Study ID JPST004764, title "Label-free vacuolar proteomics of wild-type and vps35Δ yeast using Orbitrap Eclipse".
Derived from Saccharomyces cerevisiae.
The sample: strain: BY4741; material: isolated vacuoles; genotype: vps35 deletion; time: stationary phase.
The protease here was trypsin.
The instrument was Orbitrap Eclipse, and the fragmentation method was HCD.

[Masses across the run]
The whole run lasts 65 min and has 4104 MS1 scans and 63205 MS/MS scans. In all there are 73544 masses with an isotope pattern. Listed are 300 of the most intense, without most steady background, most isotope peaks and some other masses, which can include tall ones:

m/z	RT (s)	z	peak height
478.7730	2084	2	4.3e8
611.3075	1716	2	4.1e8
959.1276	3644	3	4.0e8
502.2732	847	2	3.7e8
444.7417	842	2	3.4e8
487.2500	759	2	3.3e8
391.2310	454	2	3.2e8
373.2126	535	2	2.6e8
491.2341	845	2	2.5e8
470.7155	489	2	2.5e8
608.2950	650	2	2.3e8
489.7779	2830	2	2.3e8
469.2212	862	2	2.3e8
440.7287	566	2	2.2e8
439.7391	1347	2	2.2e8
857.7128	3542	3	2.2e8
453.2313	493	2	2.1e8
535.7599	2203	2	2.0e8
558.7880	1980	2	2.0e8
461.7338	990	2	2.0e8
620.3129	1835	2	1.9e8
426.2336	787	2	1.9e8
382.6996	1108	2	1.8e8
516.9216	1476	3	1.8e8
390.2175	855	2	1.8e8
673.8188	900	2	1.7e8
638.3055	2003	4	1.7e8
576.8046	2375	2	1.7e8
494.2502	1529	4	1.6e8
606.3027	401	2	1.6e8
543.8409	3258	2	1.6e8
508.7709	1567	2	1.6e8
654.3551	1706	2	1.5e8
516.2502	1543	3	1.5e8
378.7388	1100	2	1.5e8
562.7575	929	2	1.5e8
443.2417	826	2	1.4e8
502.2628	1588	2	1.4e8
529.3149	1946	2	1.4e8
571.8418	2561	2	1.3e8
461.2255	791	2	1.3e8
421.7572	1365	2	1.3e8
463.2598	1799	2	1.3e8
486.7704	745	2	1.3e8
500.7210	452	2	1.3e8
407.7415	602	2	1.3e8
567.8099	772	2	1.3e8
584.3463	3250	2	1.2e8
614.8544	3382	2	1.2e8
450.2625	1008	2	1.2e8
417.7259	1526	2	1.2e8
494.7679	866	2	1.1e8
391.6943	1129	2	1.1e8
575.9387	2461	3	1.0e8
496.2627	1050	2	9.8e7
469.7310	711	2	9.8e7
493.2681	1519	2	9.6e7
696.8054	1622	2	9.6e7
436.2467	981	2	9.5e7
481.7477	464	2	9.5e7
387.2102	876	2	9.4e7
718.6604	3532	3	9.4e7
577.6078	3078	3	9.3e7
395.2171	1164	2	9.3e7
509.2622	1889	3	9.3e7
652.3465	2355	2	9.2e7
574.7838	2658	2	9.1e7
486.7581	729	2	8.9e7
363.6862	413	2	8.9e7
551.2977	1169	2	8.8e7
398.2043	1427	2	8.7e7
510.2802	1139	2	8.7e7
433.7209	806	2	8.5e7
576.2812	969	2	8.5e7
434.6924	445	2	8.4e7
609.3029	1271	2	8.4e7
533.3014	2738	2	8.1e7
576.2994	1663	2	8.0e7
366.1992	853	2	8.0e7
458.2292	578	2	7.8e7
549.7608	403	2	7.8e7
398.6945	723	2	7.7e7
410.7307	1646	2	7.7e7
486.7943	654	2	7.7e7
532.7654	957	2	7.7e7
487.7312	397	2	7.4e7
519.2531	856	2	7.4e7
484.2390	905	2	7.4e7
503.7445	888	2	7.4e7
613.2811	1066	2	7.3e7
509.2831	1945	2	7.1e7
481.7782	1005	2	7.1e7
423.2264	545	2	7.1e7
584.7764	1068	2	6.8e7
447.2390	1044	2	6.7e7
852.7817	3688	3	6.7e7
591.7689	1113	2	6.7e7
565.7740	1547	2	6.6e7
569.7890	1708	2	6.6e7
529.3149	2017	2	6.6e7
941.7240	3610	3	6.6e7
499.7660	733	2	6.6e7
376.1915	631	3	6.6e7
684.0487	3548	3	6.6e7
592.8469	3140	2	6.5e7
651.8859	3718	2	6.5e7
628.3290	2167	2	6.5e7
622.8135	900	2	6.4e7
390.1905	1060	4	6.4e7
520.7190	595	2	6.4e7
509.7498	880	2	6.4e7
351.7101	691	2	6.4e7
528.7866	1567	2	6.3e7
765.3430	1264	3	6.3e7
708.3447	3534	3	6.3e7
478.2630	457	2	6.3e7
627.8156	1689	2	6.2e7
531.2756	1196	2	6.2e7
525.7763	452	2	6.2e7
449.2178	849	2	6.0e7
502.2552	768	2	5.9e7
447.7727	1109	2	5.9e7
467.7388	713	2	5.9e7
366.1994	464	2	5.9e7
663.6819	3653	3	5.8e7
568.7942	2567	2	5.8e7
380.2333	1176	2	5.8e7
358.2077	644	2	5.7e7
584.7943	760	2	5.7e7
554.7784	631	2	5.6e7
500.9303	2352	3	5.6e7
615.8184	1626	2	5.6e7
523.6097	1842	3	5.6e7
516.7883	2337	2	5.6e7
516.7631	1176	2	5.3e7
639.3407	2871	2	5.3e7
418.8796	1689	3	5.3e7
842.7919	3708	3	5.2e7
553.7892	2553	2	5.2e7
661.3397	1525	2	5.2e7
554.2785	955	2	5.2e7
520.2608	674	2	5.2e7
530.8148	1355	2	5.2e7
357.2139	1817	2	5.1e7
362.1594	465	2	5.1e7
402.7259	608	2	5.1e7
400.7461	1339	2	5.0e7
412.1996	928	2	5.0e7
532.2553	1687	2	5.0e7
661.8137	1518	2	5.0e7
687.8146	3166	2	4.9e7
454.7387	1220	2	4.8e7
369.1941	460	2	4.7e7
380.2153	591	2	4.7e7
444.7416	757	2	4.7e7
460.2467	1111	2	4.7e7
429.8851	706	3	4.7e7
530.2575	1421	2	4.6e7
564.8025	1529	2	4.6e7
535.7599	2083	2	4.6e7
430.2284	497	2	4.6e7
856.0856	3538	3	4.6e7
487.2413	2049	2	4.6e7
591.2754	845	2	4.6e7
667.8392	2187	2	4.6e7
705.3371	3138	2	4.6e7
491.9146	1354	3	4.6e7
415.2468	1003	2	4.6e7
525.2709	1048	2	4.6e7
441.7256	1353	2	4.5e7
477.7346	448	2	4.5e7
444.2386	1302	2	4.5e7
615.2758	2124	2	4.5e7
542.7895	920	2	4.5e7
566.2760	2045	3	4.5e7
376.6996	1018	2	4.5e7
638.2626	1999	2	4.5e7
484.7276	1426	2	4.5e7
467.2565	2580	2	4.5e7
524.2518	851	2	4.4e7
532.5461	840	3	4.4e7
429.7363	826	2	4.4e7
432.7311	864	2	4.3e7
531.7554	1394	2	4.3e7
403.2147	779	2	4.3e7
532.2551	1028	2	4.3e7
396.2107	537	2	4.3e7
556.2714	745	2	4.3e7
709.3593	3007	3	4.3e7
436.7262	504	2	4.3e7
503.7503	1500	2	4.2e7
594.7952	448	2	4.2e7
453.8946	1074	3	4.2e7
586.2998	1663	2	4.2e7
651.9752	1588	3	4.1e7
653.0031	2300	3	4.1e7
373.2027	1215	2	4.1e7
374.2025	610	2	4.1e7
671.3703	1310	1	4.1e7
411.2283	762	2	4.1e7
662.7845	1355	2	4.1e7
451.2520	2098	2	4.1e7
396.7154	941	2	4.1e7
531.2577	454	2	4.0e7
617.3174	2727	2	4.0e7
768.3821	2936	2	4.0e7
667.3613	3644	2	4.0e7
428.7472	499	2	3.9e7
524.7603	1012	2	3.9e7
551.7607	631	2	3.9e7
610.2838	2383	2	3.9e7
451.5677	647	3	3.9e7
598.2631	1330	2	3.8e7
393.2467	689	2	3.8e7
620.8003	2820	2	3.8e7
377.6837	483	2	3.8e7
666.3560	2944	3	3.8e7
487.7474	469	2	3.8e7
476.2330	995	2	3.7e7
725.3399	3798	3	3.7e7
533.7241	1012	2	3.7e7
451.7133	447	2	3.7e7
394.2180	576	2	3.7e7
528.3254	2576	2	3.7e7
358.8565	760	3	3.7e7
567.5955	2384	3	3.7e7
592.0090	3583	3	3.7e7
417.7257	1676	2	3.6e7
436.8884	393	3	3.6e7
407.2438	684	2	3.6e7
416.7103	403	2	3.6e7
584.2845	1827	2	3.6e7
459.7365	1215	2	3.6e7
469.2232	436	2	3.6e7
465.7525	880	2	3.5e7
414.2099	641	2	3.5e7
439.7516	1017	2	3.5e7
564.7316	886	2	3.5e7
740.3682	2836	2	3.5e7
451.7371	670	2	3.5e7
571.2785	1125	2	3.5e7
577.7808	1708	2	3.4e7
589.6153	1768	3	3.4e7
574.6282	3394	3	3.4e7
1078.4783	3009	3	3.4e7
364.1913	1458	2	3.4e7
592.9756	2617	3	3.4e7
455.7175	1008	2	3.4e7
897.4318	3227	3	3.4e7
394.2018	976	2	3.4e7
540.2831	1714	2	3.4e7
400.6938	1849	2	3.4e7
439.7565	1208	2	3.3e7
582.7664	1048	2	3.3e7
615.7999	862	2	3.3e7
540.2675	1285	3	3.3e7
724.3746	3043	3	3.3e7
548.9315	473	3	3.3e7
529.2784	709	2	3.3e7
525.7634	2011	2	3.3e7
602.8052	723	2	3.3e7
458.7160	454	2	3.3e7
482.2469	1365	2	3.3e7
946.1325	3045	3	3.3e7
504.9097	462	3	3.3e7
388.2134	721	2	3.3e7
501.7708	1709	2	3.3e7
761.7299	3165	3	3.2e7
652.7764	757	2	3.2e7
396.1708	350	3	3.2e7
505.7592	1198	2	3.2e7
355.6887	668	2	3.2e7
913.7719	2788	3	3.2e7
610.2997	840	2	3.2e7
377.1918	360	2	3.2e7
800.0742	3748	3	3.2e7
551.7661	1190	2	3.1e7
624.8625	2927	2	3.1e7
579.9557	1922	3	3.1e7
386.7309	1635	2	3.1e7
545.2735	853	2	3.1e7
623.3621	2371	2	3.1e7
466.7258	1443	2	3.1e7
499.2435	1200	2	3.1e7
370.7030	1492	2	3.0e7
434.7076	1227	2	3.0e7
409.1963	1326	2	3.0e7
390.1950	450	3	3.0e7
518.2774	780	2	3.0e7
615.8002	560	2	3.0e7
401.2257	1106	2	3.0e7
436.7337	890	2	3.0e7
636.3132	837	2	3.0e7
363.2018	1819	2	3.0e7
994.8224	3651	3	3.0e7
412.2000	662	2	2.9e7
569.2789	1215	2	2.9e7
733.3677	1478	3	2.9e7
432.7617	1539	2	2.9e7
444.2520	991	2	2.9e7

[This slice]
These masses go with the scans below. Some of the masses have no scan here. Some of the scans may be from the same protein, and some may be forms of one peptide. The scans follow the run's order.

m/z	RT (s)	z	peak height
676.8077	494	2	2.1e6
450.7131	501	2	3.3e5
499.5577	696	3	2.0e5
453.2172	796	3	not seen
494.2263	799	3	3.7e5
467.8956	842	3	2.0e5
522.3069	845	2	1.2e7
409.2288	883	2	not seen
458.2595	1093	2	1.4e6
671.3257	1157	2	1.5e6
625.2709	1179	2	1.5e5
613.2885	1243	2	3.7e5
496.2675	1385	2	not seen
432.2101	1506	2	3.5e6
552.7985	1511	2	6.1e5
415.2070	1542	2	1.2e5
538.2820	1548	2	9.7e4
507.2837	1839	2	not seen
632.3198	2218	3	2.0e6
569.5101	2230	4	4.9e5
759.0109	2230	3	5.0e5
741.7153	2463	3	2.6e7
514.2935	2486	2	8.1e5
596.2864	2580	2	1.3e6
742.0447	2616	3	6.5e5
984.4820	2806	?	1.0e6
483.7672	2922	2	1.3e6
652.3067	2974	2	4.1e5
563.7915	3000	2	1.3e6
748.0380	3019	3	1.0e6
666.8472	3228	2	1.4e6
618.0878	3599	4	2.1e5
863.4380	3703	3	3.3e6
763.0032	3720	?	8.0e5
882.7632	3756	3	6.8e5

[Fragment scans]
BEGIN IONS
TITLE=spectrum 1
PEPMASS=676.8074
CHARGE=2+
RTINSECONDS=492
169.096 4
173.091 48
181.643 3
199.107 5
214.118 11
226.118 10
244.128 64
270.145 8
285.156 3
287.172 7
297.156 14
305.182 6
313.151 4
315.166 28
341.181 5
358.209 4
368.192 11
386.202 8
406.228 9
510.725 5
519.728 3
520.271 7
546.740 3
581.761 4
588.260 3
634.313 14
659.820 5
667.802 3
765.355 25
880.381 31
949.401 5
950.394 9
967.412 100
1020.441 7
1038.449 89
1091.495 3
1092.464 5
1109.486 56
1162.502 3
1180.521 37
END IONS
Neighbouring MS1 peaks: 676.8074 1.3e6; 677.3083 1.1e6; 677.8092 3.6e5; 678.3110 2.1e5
Match: TAAAASDMNNTSAK, probability 99%
Source protein: Nucleus-vacuole junction protein 2 (NVJ2, Q06833)
Ion assignments: 173.091: b(2) | 214.118: int AAA | 226.118: b(3)-18 | 244.128: b(3) | 285.156: int AAAA | 287.172: y(3)-18 | 297.156: b(4)-18 | 305.182: y(3) | 315.166: b(4) | 358.209: a(5) | 368.192: b(5)-18 | 386.202: b(5) | 406.228: y(4) | 510.725: y(10)-18^2+ | 519.728: y(10)^2+ | 520.271: y(5) | 581.761: y(12)-18^2+ | 588.260: b(7) | 634.313: y(6) | 667.802: parent-18^2+ | 765.355: y(7) | 880.381: y(8) | 949.401: y(9)-18 | 950.394: y(9)-17 | 967.412: y(9) | 1020.441: y(10)-18 | 1038.449: y(10) | 1092.464: y(11)-17 | 1109.486: y(11) | 1162.502: y(12)-18 | 1180.521: y(12)

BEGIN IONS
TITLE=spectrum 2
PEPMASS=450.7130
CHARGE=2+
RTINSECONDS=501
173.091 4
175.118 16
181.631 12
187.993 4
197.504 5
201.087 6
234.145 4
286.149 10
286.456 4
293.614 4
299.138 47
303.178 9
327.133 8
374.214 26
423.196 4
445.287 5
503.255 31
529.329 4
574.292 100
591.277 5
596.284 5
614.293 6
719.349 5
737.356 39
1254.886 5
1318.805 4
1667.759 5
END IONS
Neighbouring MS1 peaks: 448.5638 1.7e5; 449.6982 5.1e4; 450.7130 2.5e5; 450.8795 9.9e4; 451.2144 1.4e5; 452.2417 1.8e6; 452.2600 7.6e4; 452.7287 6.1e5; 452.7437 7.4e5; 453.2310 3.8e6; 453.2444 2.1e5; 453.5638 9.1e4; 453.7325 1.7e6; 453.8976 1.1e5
Match: YYAEAQR, probability 99%
Source protein: Vacuolar protein sorting-associated protein 75 (VPS75, P53853)
Ion assignments: 173.091: int AE-28 | 175.118: y(1) | 201.087: int AE | 286.149: y(2)-17 | 299.138: a(2) | 303.178: y(2) | 327.133: b(2) | 374.214: y(3) | 503.255: y(4) | 574.292: y(5) | 719.349: y(6)-18 | 737.356: y(6)

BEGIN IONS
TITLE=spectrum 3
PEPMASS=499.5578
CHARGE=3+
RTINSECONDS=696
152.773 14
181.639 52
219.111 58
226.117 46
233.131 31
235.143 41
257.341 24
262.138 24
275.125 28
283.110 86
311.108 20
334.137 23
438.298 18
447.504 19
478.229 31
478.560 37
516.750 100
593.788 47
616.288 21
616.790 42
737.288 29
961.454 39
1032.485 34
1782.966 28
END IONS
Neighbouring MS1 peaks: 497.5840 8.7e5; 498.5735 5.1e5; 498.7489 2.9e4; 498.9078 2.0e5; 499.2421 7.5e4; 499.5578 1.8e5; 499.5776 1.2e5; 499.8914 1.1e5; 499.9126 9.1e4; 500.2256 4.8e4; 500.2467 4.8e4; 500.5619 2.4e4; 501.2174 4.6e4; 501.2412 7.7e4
Match: M(ox)YPQYYHHVDK, probability 90%
Source protein: CRAL-TRIO domain-containing protein YKL091C (YKL091C, P33324)
Ion assignments: 262.138: y(2) | 283.110: a(2) | 311.108: b(2) | 478.229: parent-64^3+ | 478.560: parent-64^3+ iso1 | 593.788: y(9)^2+ | 961.454: y(7)

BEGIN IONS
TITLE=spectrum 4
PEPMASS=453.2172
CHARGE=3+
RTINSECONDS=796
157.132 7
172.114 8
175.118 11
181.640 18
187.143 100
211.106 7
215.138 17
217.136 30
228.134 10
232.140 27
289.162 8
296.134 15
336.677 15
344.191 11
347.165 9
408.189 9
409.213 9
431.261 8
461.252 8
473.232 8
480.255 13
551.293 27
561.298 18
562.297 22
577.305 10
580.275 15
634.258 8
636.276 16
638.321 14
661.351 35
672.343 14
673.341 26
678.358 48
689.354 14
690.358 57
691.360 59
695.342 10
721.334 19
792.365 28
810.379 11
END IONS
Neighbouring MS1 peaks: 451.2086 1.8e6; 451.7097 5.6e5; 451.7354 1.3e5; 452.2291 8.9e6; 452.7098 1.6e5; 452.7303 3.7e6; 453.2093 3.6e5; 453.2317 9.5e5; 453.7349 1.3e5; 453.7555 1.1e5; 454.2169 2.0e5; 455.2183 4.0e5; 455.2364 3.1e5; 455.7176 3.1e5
Match: EHLEALQEGGM(ox)K, probability 60%
Source protein: Nucleus-vacuole junction protein 2 (NVJ2, Q06833), if the peptide is right
Ion assignments: 344.191: y(4)-64 | 408.189: y(4) | 473.232: y(5)-64 | 580.275: b(5)

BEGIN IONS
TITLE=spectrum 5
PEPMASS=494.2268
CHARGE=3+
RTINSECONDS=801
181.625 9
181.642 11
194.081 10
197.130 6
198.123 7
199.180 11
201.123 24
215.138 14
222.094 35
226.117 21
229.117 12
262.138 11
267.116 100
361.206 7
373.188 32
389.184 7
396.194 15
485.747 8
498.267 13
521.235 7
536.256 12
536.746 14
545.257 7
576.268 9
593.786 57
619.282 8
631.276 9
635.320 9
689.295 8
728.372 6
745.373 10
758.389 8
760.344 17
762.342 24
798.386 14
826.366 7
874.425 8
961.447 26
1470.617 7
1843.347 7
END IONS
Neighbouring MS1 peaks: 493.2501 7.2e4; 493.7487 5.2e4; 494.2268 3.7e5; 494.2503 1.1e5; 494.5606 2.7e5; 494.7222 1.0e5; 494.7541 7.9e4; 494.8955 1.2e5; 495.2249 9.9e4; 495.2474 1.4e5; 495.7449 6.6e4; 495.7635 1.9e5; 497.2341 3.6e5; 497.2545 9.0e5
Compared with scan 3, the neutral mass is about 15.99 Da lighter. The peaks in common include scan 3's y(2), y(7) and y(9)^2+.
Match: MYPQYYHHVDK, probability 99%
Source protein: CRAL-TRIO domain-containing protein YKL091C (YKL091C, P33324)
Ion assignments: 198.123: int PQ-28 | 226.117: int PQ | 262.138: y(2) | 267.116: a(2) | 361.206: y(3) | 396.194: y(9)^3+ | 498.267: y(4) | 536.256: y(8)-18^2+ | 536.746: y(8)-17^2+ | 545.257: y(8)^2+ | 593.786: y(9)^2+ | 635.320: y(5) | 798.386: y(6) | 961.447: y(7)

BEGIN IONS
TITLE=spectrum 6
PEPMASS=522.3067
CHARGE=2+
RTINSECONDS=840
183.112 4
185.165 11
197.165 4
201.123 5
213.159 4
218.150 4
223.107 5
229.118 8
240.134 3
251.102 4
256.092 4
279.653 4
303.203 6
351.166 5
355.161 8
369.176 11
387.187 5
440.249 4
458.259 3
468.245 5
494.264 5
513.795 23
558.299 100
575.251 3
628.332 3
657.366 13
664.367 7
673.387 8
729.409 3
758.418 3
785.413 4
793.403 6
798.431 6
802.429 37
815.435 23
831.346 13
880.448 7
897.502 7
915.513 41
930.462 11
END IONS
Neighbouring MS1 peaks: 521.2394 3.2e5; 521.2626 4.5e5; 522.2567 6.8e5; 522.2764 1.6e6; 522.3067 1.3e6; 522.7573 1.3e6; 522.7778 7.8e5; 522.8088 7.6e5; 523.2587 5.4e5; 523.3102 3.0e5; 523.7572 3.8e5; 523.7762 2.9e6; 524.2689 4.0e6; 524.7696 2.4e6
Match: KLEEQLGVK, probability 99%
Source protein: Nucleus-vacuole junction protein 2 (NVJ2, Q06833)
Ion assignments: 303.203: y(3) | 440.249: b(8)-18^2+ | 458.259: y(8)^2+ | 513.795: parent-17^2+ | 628.332: b(5) | 673.387: y(6) | 798.431: b(7) | 802.429: y(7) | 897.502: b(8) | 915.513: y(8)
Further peaks fit a co-eluting peptide: LDGTVPSAQR (2+, m/z 522.28): 229.118: b(2) | 387.187: b(4) | 558.299: y(5) | 657.366: y(6) | 758.418: y(7) | 815.435: y(8) | 930.462: y(9)

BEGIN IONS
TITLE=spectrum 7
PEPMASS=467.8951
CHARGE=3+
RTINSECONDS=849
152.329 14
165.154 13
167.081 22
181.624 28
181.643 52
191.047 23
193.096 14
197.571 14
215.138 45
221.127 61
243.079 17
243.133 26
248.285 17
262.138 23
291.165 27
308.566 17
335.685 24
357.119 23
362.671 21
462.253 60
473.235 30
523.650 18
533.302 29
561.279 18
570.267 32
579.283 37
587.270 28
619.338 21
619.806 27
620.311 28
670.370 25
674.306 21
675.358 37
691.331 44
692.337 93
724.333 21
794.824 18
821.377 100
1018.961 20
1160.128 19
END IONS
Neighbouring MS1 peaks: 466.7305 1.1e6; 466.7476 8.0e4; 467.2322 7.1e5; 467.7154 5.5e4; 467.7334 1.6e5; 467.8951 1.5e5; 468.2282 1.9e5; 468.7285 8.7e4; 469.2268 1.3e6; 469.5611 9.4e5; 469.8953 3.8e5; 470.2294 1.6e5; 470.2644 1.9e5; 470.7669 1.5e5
Match: YGGTSVLHNPNDK, probability 90%
Source protein: CRAL-TRIO domain-containing protein YKL091C (YKL091C, P33324)
Ion assignments: 193.096: a(2) | 262.138: y(2) | 362.671: y(6)^2+ | 473.235: y(4) | 587.270: y(5) | 619.806: y(12)^2+ | 620.311: y(12)^2+ iso1 | 724.333: y(6)

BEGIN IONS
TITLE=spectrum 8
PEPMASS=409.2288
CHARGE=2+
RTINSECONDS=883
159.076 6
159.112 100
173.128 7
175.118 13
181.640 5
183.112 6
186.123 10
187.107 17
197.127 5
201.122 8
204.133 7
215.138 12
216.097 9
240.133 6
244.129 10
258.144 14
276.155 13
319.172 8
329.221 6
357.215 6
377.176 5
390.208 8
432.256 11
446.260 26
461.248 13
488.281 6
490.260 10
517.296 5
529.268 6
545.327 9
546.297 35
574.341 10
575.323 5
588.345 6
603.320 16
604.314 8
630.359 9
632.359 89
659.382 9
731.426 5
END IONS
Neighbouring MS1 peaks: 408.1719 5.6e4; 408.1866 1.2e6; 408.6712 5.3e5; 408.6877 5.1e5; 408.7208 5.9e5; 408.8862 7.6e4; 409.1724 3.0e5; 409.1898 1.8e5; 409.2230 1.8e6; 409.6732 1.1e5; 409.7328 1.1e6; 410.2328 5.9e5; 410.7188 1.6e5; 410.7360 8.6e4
Match: ASINLGSR, probability 98%
Source protein: Nucleus-vacuole junction protein 2 (NVJ2, Q06833)
Ion assignments: 159.076: b(2) | 175.118: y(1) | 319.172: y(3) | 432.256: y(4) | 529.268: y(5)-17 | 546.297: y(5) | 659.382: y(6)
Further peaks fit a co-eluting peptide: SVSVGIEK (2+, m/z 409.73): 187.107: b(2) | 276.155: y(2) | 446.260: y(4) | 545.327: y(5) | 632.359: y(6) | 731.426: y(7)

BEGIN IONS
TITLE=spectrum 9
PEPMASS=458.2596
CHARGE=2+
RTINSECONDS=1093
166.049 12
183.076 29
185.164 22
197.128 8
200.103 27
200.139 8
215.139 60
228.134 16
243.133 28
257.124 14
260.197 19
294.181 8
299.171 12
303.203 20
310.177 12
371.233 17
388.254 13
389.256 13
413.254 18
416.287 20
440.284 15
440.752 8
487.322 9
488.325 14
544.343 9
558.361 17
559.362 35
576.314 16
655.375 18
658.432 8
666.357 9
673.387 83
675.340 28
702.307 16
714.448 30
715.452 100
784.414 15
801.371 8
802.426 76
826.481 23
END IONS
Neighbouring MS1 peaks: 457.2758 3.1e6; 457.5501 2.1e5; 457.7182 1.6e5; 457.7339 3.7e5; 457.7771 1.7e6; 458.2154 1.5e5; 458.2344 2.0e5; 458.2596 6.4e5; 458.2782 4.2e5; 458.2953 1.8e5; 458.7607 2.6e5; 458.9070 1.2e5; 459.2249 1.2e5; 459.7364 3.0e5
Relative to scan 6, this peptide measures about 128.09 Da lighter. Recurring here: scan 6's y(3), y(6) and y(7).
Match: LEEQLGVK, probability 99%
Source protein: Nucleus-vacuole junction protein 2 (NVJ2, Q06833)
Ion assignments: 215.139: a(2) | 243.133: b(2) | 299.171: int QLG | 303.203: y(3) | 416.287: y(4) | 544.343: y(5) | 655.375: y(6)-18 | 673.387: y(6) | 784.414: y(7)-18 | 802.426: y(7)

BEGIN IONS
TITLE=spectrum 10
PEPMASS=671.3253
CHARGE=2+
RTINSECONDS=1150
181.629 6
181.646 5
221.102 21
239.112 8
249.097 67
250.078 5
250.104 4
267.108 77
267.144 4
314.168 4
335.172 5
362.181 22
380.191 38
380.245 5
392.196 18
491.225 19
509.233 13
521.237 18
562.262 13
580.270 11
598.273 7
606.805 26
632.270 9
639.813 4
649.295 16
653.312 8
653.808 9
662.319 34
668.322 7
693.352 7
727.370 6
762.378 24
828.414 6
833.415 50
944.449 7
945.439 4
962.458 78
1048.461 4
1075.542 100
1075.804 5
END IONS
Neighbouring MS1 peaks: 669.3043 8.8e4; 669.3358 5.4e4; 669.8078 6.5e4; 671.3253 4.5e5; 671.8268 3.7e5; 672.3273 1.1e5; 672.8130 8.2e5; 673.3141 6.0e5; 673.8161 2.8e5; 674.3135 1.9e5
Match: EHLEALQEGGMK, probability 99%
Source protein: Nucleus-vacuole junction protein 2 (NVJ2, Q06833)
Ion assignments: 239.112: a(2) | 249.097: b(2)-18 | 267.108: b(2) | 314.168: int LEA | 335.172: y(3) | 362.181: b(3)-18 | 380.191: b(3) | 392.196: y(4) | 491.225: b(4)-18 | 509.233: b(4) | 521.237: y(5) | 562.262: b(5)-18 | 580.270: b(5) | 598.273: b(11)^2+ | 606.805: y(11)^2+ | 632.270: y(6)-17 | 649.295: y(6) | 662.319: parent-18^2+ | 693.352: b(6) | 762.378: y(7) | 833.415: y(8) | 944.449: y(9)-18 | 945.439: y(9)-17 | 962.458: y(9) | 1075.542: y(10)

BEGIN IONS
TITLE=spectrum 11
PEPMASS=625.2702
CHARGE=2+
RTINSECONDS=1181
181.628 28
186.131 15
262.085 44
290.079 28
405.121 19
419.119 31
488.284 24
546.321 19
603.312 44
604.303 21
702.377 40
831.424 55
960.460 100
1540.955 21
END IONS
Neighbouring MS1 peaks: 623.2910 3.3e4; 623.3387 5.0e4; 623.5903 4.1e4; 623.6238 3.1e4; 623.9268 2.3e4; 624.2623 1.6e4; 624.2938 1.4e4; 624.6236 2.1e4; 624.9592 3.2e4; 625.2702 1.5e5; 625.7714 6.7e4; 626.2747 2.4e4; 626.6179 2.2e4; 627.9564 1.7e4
Match: C(cam)EEEVDAIER, probability 99%
Source protein: Vacuolar protein sorting-associated protein 75 (VPS75, P53853)
Ion assignments: 262.085: a(2) | 290.079: b(2) | 419.119: b(3) | 488.284: y(4) | 603.312: y(5) | 702.377: y(6) | 831.424: y(7) | 960.460: y(8)

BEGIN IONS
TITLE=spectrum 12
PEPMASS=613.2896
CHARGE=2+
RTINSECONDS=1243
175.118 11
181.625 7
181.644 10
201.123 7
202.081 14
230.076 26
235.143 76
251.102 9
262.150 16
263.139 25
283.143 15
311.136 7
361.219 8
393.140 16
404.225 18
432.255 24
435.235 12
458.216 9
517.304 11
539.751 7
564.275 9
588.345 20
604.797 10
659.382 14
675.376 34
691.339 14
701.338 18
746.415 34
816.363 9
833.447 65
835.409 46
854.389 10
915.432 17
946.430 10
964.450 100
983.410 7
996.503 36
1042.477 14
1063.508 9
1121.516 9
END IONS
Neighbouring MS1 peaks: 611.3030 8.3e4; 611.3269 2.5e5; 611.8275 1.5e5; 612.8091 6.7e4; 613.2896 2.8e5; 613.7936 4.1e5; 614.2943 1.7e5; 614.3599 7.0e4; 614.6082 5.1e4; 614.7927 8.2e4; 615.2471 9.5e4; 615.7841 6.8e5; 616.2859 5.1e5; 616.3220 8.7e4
Match: NDYSSNLAVSR, probability 99%
Source protein: Uncharacterized ATP-dependent helicase IRC20 (IRC20, Q06554)
Ion assignments: 175.118: y(1) | 202.081: a(2) | 230.076: b(2) | 251.102: int YS | 262.150: y(2) | 361.219: y(3) | 393.140: b(3) | 432.255: y(4) | 659.382: y(6) | 746.415: y(7) | 833.447: y(8) | 946.430: b(9)-18 | 996.503: y(9)

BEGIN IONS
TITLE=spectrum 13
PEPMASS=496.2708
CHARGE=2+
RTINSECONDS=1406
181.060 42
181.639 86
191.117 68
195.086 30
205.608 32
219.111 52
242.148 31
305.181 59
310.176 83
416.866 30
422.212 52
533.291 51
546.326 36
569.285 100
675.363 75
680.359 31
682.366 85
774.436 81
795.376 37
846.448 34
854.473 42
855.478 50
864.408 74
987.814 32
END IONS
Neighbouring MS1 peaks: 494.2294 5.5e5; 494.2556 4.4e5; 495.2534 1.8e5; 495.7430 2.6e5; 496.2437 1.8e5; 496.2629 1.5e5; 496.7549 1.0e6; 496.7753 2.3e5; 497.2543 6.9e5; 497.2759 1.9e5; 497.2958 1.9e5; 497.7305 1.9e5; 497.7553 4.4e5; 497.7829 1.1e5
Match: HGNLFLYK, probability 99%
Source protein: Nucleus-vacuole junction protein 2 (NVJ2, Q06833)
Ion assignments: 195.086: b(2) | 310.176: y(2) | 422.212: b(4) | 569.285: b(5) | 682.366: b(6) | 854.473: y(7)

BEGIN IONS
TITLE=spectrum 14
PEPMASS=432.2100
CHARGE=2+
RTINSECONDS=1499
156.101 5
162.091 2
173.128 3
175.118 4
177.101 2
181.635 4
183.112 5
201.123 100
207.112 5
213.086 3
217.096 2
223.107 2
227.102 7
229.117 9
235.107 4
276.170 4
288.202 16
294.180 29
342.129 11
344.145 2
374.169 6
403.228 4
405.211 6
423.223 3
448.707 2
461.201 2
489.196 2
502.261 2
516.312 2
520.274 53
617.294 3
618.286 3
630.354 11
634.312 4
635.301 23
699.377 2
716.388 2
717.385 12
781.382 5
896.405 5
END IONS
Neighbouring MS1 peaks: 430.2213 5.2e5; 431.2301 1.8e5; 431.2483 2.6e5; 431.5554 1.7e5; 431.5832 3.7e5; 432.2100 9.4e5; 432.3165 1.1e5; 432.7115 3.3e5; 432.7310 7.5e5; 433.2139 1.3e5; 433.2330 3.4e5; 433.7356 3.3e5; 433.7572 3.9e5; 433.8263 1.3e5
Match: DIDPEFK, probability 95%
Source protein: Nucleus-vacuole junction protein 2 (NVJ2, Q06833)
Ion assignments: 201.123: a(2) | 213.086: int DP | 227.102: int PE | 229.117: b(2) | 276.170: y(2)-18 | 294.180: y(2) | 342.129: int DPE | 344.145: b(3) | 374.169: int PEF | 405.211: y(3)-18 | 423.223: y(3) | 489.196: int DPEF | 502.261: y(4)-18 | 520.274: y(4) | 617.294: y(5)-18 | 635.301: y(5)

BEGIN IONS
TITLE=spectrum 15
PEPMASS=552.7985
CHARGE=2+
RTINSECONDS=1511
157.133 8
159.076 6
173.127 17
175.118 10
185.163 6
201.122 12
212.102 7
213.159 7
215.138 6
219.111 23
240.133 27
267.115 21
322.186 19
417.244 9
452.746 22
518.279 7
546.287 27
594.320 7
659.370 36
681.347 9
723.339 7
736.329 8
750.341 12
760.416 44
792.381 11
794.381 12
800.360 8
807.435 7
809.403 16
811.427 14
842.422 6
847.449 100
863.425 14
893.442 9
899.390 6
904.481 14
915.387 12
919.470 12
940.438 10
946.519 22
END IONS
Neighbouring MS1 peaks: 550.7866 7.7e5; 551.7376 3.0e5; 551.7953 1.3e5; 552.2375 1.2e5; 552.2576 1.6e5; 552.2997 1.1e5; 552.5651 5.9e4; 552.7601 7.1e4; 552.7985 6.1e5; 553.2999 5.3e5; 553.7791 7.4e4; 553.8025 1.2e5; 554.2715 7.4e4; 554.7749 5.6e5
Match: GTVSTLEIER, probability 99%
Source protein: Protein BIM1 (BIM1, P40013)
Ion assignments: 159.076: b(2) | 173.127: int TV-28 | 175.118: y(1) | 201.122: int TV | 215.138: int TL | 240.133: b(3)-18 | 417.244: y(3) | 546.287: y(4) | 659.370: y(5) | 760.416: y(6) | 847.449: y(7) | 946.519: y(8)

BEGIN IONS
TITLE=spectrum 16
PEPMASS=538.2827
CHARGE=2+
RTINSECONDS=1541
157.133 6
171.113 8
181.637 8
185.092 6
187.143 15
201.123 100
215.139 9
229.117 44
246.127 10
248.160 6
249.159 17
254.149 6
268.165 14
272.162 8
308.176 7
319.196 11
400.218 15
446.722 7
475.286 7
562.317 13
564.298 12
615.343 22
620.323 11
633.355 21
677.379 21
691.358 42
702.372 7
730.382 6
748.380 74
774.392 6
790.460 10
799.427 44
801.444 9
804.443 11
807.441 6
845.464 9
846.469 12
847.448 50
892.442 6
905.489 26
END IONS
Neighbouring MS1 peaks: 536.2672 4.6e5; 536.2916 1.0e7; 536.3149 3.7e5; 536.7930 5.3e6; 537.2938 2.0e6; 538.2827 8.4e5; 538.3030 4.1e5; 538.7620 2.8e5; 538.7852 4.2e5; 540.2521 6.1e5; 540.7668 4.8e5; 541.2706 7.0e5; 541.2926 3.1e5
Match: DLVDASGVATK, probability 99%
Source protein: Nucleus-vacuole junction protein 2 (NVJ2, Q06833)
Ion assignments: 171.113: int VA | 201.123: a(2) | 229.117: b(2) | 248.160: y(2) | 254.149: int VAT-18 | 272.162: int VAT | 308.176: y(7)-18^2+ | 319.196: y(3) | 475.286: y(5) | 562.317: y(6) | 615.343: y(7)-18 | 633.355: y(7) | 748.380: y(8) | 847.448: y(9)

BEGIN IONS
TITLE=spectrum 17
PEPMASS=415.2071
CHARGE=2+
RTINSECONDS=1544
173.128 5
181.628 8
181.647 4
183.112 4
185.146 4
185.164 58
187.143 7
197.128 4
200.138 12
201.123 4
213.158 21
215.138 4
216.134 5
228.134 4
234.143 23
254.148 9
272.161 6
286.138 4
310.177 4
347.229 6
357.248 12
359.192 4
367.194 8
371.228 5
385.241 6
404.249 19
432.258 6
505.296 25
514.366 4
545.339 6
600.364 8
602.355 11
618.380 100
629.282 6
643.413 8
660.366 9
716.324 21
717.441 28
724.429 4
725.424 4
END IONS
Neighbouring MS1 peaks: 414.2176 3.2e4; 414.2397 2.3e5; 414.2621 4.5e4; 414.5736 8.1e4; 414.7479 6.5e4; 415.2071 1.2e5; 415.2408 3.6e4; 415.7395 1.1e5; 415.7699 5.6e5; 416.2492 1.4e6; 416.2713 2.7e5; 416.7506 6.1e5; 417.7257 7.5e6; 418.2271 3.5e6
Match: ISFDGYK, probability 50%
Source protein: DNA repair protein RAD7 (RAD7, P06779), if the peptide is right
Ion assignments: 173.128: a(2) | 183.112: b(2)-18 | 201.123: b(2) | 310.177: y(2) | 367.194: y(3) | 629.282: y(5) | 716.324: y(6)

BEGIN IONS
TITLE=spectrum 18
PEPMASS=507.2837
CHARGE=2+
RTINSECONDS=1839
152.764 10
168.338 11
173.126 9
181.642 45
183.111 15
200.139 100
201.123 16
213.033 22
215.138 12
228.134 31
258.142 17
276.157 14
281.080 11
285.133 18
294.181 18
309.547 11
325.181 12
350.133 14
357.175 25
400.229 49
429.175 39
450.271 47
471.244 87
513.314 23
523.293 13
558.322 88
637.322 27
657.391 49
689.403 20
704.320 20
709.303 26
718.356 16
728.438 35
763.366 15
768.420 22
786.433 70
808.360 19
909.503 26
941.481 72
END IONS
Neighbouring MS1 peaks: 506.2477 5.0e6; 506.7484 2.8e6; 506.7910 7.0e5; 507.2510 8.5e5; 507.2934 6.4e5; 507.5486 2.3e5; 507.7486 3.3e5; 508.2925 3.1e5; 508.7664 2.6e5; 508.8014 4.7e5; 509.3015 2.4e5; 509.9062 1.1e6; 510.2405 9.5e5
Match: NLEVPNLSK, probability 99%
Source protein: Trafficking protein particle complex III-specific subunit 85 (TRS85, P46944)
Ion assignments: 200.139: a(2) | 228.134: b(2) | 357.175: b(3) | 558.322: y(5) | 657.391: y(6) | 768.420: y(7)-18 | 786.433: y(7)

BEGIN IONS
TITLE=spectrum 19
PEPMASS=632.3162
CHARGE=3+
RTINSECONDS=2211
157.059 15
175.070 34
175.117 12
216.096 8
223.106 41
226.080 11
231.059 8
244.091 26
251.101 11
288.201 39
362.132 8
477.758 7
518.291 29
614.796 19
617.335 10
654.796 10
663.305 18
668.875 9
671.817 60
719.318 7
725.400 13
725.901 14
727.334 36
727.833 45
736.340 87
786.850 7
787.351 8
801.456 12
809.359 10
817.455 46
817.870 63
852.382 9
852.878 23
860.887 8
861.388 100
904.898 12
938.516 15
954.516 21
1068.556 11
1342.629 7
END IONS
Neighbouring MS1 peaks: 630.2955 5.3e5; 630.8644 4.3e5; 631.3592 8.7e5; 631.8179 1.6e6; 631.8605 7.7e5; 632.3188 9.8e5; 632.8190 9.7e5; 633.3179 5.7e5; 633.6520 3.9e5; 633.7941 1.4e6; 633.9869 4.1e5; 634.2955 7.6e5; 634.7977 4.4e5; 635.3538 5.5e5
Match: DDSQNANLVHAISLQNR, probability 90%
Source protein: Nucleus-vacuole junction protein 2 (NVJ2, Q06833)
Ion assignments: 175.117: y(1) | 231.059: b(2) | 617.335: y(5) | 725.400: y(13)^2+ | 725.901: y(13)^2+ iso1 | 801.456: y(7) | 938.516: y(8)
Further peaks fit a co-eluting peptide: SSSYENC(cam)NHWLTELR (3+, m/z 632.61): 175.070: b(2) | 288.201: y(2) | 518.291: y(4) | 817.455: y(6) | 954.516: y(7) | 1068.556: y(8) | 1342.629: y(10)

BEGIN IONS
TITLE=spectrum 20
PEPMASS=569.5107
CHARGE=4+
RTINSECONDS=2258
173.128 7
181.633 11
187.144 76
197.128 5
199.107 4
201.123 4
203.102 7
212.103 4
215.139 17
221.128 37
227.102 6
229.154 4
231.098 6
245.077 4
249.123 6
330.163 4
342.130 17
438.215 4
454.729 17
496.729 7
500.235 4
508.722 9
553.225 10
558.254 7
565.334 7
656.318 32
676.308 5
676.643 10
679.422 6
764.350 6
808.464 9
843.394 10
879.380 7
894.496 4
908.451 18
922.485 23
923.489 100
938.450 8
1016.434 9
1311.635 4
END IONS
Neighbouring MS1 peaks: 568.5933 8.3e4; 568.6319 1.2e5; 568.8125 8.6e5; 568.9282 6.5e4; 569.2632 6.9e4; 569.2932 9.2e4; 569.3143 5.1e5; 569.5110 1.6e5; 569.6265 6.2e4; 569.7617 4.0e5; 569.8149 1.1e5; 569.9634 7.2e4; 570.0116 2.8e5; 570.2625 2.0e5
Match: TFPEDPNYPVVHDYTMGHR, probability 90%
Source protein: Vacuole membrane protein HFL1 (HFL1, P36142)
Ion assignments: 221.128: a(2) | 249.123: b(2) | 342.130: int PED | 500.235: y(4) | 508.722: y(8)^2+ | 553.225: int PEDPN | 558.254: y(9)^2+ | 656.318: y(11)^2+ | 676.308: y(17)^3+ | 676.643: y(17)^3+ iso1 | 764.350: y(6) | 843.394: y(14)^2+ | 879.380: y(7) | 1016.434: y(8) | 1311.635: y(11)

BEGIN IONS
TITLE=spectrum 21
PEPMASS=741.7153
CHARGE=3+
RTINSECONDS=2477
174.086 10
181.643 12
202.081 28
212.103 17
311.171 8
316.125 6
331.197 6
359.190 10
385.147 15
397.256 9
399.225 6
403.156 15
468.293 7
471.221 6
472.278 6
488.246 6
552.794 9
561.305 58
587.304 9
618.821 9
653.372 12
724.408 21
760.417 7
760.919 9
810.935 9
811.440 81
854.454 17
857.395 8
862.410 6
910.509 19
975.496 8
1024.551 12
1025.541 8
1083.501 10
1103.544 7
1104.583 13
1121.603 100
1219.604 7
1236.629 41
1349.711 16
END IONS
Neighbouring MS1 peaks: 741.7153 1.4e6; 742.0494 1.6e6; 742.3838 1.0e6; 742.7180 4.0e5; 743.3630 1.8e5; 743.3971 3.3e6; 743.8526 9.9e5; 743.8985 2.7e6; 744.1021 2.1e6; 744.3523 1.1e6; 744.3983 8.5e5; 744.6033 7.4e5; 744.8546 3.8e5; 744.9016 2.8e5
Match: NSNSLSTGLLDPNVSANAAHLK, probability 99%
Source protein: Nucleus-vacuole junction protein 2 (NVJ2, Q06833)
Ion assignments: 174.086: a(2) | 202.081: b(2) | 212.103: int PN | 311.171: int PNV | 316.125: b(3) | 359.190: int LSTG | 385.147: b(4)-18 | 397.256: y(3) | 399.225: int GLLD | 403.156: b(4) | 468.293: y(4) | 552.794: y(11)-17^2+ | 561.305: y(11)^2+ | 618.821: y(12)^2+ | 653.372: y(6) | 724.408: y(7) | 760.417: y(15)^2+ | 760.919: y(15)^2+ iso1 | 810.935: y(16)^2+ | 811.440: y(8) | 854.454: y(17)^2+ | 857.395: b(9)-17 | 910.509: y(9) | 1024.551: y(10) | 1104.583: y(11)-17 | 1121.603: y(11) | 1219.604: y(12)-17 | 1236.629: y(12) | 1349.711: y(13)

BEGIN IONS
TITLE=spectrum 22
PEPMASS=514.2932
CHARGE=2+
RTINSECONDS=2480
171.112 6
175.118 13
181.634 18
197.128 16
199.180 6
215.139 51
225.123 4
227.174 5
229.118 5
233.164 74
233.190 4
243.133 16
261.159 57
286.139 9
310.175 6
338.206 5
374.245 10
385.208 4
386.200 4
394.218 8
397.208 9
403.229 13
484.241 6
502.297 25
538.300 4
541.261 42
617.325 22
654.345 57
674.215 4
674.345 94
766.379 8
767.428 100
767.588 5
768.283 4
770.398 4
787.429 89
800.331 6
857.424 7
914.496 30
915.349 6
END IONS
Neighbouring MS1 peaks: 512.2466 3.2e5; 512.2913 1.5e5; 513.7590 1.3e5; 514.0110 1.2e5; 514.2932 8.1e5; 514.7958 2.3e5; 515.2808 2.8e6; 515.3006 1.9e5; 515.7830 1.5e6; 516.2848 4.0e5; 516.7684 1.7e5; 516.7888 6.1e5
Match: IFILGSSYK, probability 99%
Source protein: CRAL-TRIO domain-containing protein YKL091C (YKL091C, P33324)
Ion assignments: 171.112: int LG | 199.180: int IL-28 | 227.174: int IL | 233.164: a(2) | 261.159: b(2) | 310.175: y(2) | 374.245: b(3) | 397.208: y(3) | 484.241: y(4) | 541.261: y(5) | 654.345: y(6) | 767.428: y(7) | 914.496: y(8)

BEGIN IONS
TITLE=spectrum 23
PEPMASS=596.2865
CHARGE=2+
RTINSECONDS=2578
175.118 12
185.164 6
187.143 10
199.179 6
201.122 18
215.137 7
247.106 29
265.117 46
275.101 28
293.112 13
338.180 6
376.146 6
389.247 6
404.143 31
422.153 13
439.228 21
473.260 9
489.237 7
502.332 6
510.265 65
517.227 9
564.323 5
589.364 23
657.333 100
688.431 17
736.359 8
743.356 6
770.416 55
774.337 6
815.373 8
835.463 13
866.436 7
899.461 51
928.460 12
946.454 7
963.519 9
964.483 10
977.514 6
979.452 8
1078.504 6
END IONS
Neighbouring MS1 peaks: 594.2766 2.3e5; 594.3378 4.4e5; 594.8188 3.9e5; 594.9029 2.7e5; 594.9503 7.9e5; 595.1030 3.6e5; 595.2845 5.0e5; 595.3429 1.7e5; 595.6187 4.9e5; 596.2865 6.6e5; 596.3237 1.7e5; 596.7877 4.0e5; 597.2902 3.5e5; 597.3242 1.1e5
Match: EYELFATYR, probability 99%
Source protein: CRAL-TRIO domain-containing protein YKL091C (YKL091C, P33324)
Ion assignments: 175.118: y(1) | 265.117: a(2) | 275.101: b(2)-18 | 293.112: b(2) | 338.180: y(2) | 404.143: b(3)-18 | 422.153: b(3) | 439.228: y(3) | 510.265: y(4) | 517.227: b(4)-18 | 657.333: y(5) | 770.416: y(6) | 899.461: y(7)

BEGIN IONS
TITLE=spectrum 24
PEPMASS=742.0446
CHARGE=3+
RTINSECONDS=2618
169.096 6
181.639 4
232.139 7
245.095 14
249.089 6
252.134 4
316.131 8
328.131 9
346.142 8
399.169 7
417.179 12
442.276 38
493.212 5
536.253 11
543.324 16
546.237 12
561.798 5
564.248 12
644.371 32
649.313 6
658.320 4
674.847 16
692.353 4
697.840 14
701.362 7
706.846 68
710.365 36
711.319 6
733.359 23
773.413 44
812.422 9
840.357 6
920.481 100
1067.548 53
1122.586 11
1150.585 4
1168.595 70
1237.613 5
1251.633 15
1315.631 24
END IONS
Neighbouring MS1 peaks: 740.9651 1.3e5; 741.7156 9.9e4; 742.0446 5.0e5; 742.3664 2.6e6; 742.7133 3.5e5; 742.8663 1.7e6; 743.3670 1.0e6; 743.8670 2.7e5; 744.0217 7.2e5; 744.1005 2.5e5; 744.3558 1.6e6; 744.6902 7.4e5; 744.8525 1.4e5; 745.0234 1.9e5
Match: NSNSLSTGLLDPNVSAN(deam)AAHLK, probability 30%
Source protein: Nucleus-vacuole junction protein 2 (NVJ2, Q06833), if the peptide is right
Ion assignments: 561.798: y(11)^2+ | 812.422: y(8) | 1122.586: y(11) | 1237.613: y(12)

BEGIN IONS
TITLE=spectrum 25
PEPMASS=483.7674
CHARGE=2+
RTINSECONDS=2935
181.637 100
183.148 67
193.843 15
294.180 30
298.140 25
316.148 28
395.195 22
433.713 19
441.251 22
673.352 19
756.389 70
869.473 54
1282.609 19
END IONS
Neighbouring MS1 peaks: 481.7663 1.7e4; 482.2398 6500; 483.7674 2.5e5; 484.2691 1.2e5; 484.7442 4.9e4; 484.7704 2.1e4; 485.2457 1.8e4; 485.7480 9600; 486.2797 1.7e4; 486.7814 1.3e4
Match: PLDSIFFK, probability 99%
Source protein: Glycerophosphocholine acyltransferase 1 (GPC1, P48236)
Ion assignments: 183.148: a(2) | 294.180: y(2) | 298.140: int LDS-18 | 316.148: int LDS | 395.195: b(4)-18 | 441.251: y(3) | 673.352: b(6) | 756.389: y(6) | 869.473: y(7)

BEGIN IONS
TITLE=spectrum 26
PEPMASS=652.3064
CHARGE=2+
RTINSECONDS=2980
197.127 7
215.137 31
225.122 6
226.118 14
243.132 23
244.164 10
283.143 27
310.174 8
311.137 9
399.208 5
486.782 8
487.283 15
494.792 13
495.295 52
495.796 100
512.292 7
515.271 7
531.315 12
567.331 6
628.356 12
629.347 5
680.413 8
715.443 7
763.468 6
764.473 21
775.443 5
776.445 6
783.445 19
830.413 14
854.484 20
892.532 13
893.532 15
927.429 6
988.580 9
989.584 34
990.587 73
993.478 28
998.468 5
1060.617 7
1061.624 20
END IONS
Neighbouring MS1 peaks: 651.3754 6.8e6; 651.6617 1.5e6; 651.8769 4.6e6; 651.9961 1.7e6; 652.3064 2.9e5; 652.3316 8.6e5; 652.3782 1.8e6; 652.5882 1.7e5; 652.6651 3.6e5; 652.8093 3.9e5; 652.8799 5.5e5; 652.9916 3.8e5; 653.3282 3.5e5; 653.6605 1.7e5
Match: FYYSDIGPWR, probability 90%
Source protein: CRAL-TRIO domain-containing protein YKL091C (YKL091C, P33324)
Ion assignments: 283.143: a(2) | 311.137: b(2) | 515.271: y(4) | 628.356: y(5) | 830.413: y(7) | 993.478: y(8)

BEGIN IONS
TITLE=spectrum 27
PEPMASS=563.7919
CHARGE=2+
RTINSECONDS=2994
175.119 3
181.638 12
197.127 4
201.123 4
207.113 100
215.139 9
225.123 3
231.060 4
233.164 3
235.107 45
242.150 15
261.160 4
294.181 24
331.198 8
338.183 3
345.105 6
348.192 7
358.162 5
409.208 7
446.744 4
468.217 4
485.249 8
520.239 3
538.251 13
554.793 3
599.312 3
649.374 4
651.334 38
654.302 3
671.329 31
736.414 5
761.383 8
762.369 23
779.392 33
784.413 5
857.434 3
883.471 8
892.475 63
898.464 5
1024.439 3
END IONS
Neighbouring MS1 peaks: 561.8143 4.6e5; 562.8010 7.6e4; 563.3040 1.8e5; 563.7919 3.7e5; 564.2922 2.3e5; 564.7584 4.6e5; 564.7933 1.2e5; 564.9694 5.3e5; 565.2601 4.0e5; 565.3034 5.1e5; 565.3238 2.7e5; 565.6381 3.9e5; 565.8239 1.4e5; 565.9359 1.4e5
Match: SFLQLEDFK, probability 99%
Source protein: Glycerophosphocholine acyltransferase 1 (GPC1, P48236)
Ion assignments: 207.113: a(2) | 233.164: int FL-28 | 235.107: b(2) | 242.150: int LQ | 261.160: int FL | 294.181: y(2) | 348.192: b(3) | 358.162: int LED | 409.208: y(3) | 446.744: y(7)^2+ | 520.239: y(4)-18 | 538.251: y(4) | 554.793: parent-18^2+ | 651.334: y(5) | 761.383: y(6)-18 | 762.369: y(6)-17 | 779.392: y(6) | 892.475: y(7)
Further peaks fit a co-eluting peptide: DDNIWFYR (2+, m/z 564.76): 175.119: y(1) | 231.060: b(2) | 338.183: y(2) | 345.105: b(3) | 485.249: y(3) | 671.329: y(4) | 784.413: y(5)

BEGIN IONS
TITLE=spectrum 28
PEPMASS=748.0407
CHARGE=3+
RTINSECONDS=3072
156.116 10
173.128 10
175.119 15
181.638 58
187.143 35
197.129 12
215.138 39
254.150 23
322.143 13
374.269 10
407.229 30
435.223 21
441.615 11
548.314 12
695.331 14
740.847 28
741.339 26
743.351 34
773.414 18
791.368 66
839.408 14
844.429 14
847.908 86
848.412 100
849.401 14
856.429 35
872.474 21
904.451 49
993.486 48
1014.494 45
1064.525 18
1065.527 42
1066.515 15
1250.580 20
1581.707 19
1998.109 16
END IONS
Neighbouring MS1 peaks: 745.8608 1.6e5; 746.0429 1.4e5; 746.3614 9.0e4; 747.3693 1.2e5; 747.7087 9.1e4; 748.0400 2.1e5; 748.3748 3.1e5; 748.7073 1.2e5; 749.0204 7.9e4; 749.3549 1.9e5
Match: LTGYILTTEDAAHLYNQYR, probability 99%
Source protein: Uncharacterized ATP-dependent helicase IRC20 (IRC20, Q06554)
Ion assignments: 175.119: y(1) | 187.143: a(2) | 197.129: b(2)-18 | 215.138: b(2) | 254.150: b(3)-18 | 407.229: a(4) | 435.223: b(4) | 548.314: b(5) | 740.847: y(12)^2+ | 743.351: y(5) | 791.368: y(13)^2+ | 839.408: y(6)-17 | 847.908: y(14)^2+ | 848.412: y(14)^2+ iso1 | 856.429: y(6) | 904.451: y(15)^2+ | 993.486: y(7) | 1014.494: y(17)^2+ | 1064.525: y(8) | 1250.580: y(10) | 1581.707: y(13)

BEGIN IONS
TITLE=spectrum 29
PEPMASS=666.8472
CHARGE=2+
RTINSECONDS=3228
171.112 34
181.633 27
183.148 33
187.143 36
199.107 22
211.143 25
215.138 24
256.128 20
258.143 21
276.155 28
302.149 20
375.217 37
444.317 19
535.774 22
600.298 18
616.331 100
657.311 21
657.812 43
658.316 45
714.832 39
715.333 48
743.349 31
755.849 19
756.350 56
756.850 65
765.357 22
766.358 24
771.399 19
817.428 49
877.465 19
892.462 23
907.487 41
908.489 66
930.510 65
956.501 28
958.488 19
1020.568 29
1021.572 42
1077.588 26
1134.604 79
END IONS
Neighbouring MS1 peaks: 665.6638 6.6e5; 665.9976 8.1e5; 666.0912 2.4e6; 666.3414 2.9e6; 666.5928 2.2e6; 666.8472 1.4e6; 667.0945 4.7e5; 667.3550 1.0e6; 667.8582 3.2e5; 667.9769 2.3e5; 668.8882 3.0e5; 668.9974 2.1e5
Match: TPGFLDDLVVEK, probability 90%
Source protein: Nucleus-vacuole junction protein 2 (NVJ2, Q06833)
Ion assignments: 171.112: a(2) | 199.107: b(2) | 256.128: b(3) | 258.143: y(2)-18 | 276.155: y(2) | 302.149: int PGF | 616.331: y(11)^2+ | 817.428: y(7) | 930.510: y(8) | 958.488: b(9) | 1077.588: y(9) | 1134.604: y(10)

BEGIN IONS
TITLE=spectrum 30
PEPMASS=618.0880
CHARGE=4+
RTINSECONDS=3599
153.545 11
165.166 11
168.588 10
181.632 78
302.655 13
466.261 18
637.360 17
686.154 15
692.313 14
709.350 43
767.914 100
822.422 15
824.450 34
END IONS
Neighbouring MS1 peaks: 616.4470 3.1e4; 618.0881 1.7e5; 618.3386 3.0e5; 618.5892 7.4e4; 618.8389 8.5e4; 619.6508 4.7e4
Match: LRDIEILVHTTQDLINEGVYK, probability 60%
Source protein: Protein BIM1 (BIM1, P40013), if the peptide is right
Ion assignments: 466.261: y(4) | 637.360: b(11)-18^2+ | 692.313: y(6)-17 | 709.350: y(6) | 767.914: b(13)^2+ | 822.422: y(7) | 824.450: b(14)^2+

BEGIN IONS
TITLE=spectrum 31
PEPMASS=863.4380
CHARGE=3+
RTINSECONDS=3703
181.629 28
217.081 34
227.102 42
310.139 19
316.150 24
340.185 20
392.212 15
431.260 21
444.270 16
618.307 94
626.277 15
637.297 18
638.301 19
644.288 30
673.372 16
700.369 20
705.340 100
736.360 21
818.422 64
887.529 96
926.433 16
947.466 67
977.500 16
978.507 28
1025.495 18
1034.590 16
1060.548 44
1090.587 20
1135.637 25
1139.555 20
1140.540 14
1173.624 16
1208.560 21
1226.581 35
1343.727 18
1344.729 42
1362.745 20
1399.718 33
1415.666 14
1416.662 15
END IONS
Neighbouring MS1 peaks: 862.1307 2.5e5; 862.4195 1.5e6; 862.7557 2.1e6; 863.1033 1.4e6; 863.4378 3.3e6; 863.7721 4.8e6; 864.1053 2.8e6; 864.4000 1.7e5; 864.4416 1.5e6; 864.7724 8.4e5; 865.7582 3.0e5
Match: VDVGDSAPLFTSPELLELSPEGSTK, probability 90%
Source protein: Nucleus-vacuole junction protein 2 (NVJ2, Q06833)
Ion assignments: 227.102: int PE | 340.185: int PEL | 392.212: y(4) | 618.307: y(6) | 626.277: b(7)-18 | 644.288: b(7) | 700.369: y(13)^2+ | 705.340: y(7) | 818.422: y(8) | 947.466: y(9) | 1060.548: y(10) | 1173.624: y(11) | 1399.718: y(13) | 1415.666: b(14) | 1416.662: b(14) iso1
Further peaks fit a co-eluting peptide: DEFLVHANVNSPETFPFVILGNK (3+, m/z 863.11): 431.260: y(4) | 887.529: y(8) | 926.433: b(8) | 1226.581: b(11)

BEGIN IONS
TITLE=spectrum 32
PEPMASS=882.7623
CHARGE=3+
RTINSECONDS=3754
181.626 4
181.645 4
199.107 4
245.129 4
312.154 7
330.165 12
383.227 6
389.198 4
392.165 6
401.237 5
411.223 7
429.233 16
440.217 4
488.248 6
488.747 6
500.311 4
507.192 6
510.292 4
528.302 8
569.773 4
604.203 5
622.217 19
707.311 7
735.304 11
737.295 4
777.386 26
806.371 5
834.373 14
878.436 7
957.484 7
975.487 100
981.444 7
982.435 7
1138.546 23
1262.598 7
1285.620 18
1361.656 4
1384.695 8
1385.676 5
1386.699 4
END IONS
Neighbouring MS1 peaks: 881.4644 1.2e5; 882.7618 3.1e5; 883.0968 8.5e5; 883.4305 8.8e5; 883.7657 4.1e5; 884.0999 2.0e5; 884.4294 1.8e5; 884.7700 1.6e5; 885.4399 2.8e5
Match: ESLVVPFM(ox)DDIVFYPTPNEVYR, probability 90%
Source protein: Nucleus-vacuole junction protein 2 (NVJ2, Q06833)
Ion assignments: 199.107: int PT | 245.129: int PF | 312.154: b(3)-18 | 330.165: b(3) | 389.198: y(6)^2+ | 392.165: int PFM(ox) | 401.237: a(4) | 411.223: b(4)-18 | 429.233: b(4) | 488.248: y(8)^2+ | 488.747: y(8)^2+ iso1 | 500.311: a(5) | 507.192: int PFM(ox)D | 510.292: b(5)-18 | 528.302: b(5) | 569.773: y(9)^2+ | 622.217: int PFM(ox)DD | 735.304: int PFM(ox)DDI | 777.386: y(6) | 878.436: y(7) | 957.484: y(8)-18 | 975.487: y(8) | 1138.546: y(9) | 1262.598: b(11) | 1285.620: y(10) | 1361.656: b(12) | 1384.695: y(11)

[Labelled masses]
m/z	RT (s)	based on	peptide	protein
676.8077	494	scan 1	TAAAASDMNNTSAK	NVJ2
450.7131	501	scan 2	YYAEAQR	VPS75
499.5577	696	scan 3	M(ox)YPQYYHHVDK	YKL091C
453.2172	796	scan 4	EHLEALQEGGM(ox)K (uncertain)	NVJ2, if the peptide is right
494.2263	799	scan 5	MYPQYYHHVDK	YKL091C
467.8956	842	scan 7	YGGTSVLHNPNDK	YKL091C
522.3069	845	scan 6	KLEEQLGVK	NVJ2
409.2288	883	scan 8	ASINLGSR	NVJ2
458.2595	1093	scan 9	LEEQLGVK	NVJ2
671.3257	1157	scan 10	EHLEALQEGGMK	NVJ2
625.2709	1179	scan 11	C(cam)EEEVDAIER	VPS75
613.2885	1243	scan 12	NDYSSNLAVSR	IRC20
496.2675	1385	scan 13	HGNLFLYK	NVJ2
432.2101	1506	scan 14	DIDPEFK	NVJ2
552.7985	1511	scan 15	GTVSTLEIER	BIM1
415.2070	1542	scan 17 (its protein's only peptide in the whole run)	ISFDGYK (uncertain)	RAD7, if the peptide is right (rests on one peptide)
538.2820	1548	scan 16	DLVDASGVATK	NVJ2
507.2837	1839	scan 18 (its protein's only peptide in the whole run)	NLEVPNLSK	TRS85 (rests on one peptide)
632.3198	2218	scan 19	DDSQNANLVHAISLQNR	NVJ2
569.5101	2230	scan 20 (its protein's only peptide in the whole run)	TFPEDPNYPVVHDYTMGHR	HFL1 (rests on one peptide)
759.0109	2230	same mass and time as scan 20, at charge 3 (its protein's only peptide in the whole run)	TFPEDPNYPVVHDYTMGHR	HFL1 (rests on one peptide)
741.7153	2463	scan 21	NSNSLSTGLLDPNVSANAAHLK	NVJ2
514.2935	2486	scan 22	IFILGSSYK	YKL091C
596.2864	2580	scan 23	EYELFATYR	YKL091C
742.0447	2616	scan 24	NSNSLSTGLLDPNVSAN(deam)AAHLK (only a guess)	NVJ2, if the peptide is right
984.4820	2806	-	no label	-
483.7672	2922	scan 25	PLDSIFFK	GPC1
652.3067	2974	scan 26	FYYSDIGPWR	YKL091C
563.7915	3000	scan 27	SFLQLEDFK	GPC1
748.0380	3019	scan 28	LTGYILTTEDAAHLYNQYR	IRC20
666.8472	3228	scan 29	TPGFLDDLVVEK	NVJ2
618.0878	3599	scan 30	LRDIEILVHTTQDLINEGVYK (uncertain)	BIM1, if the peptide is right
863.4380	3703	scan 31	VDVGDSAPLFTSPELLELSPEGSTK	NVJ2
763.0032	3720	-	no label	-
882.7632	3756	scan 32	ESLVVPFM(ox)DDIVFYPTPNEVYR	NVJ2

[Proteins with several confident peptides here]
- Scans 1, 6, 8, 9, 10, 13, 14, 16, 19, 21, 29, 31 and 32: 13 peptides of Nucleus-vacuole junction protein 2 (NVJ2, Q06833). These scans cover residues 62-68, 71-79, 138-162, 267-288, 345-381, 400-407, 482-503, 520-545 and 565-575 of its 770 residues. Scans 4 and 24 may belong here too.
- Scans 2 and 11: 2 peptides of Vacuolar protein sorting-associated protein 75 (VPS75, P53853). These scans cover residues 21-30 and 215-221 of its 264 residues.
- Scans 3, 5, 7, 22, 23 and 26: 5 peptides of CRAL-TRIO domain-containing protein YKL091C (YKL091C, P33324). These scans cover residues 108-118, 152-160, 242-250 and 266-288 of its 310 residues.
- Scans 12 and 28: 2 peptides of Uncharacterized ATP-dependent helicase IRC20 (IRC20, Q06554). These scans cover residues 355-373 and 975-985 of its 1556 residues.
- Scans 25 and 27: 2 peptides of Glycerophosphocholine acyltransferase 1 (GPC1, P48236). These scans cover residues 78-86 and 99-106 of its 432 residues.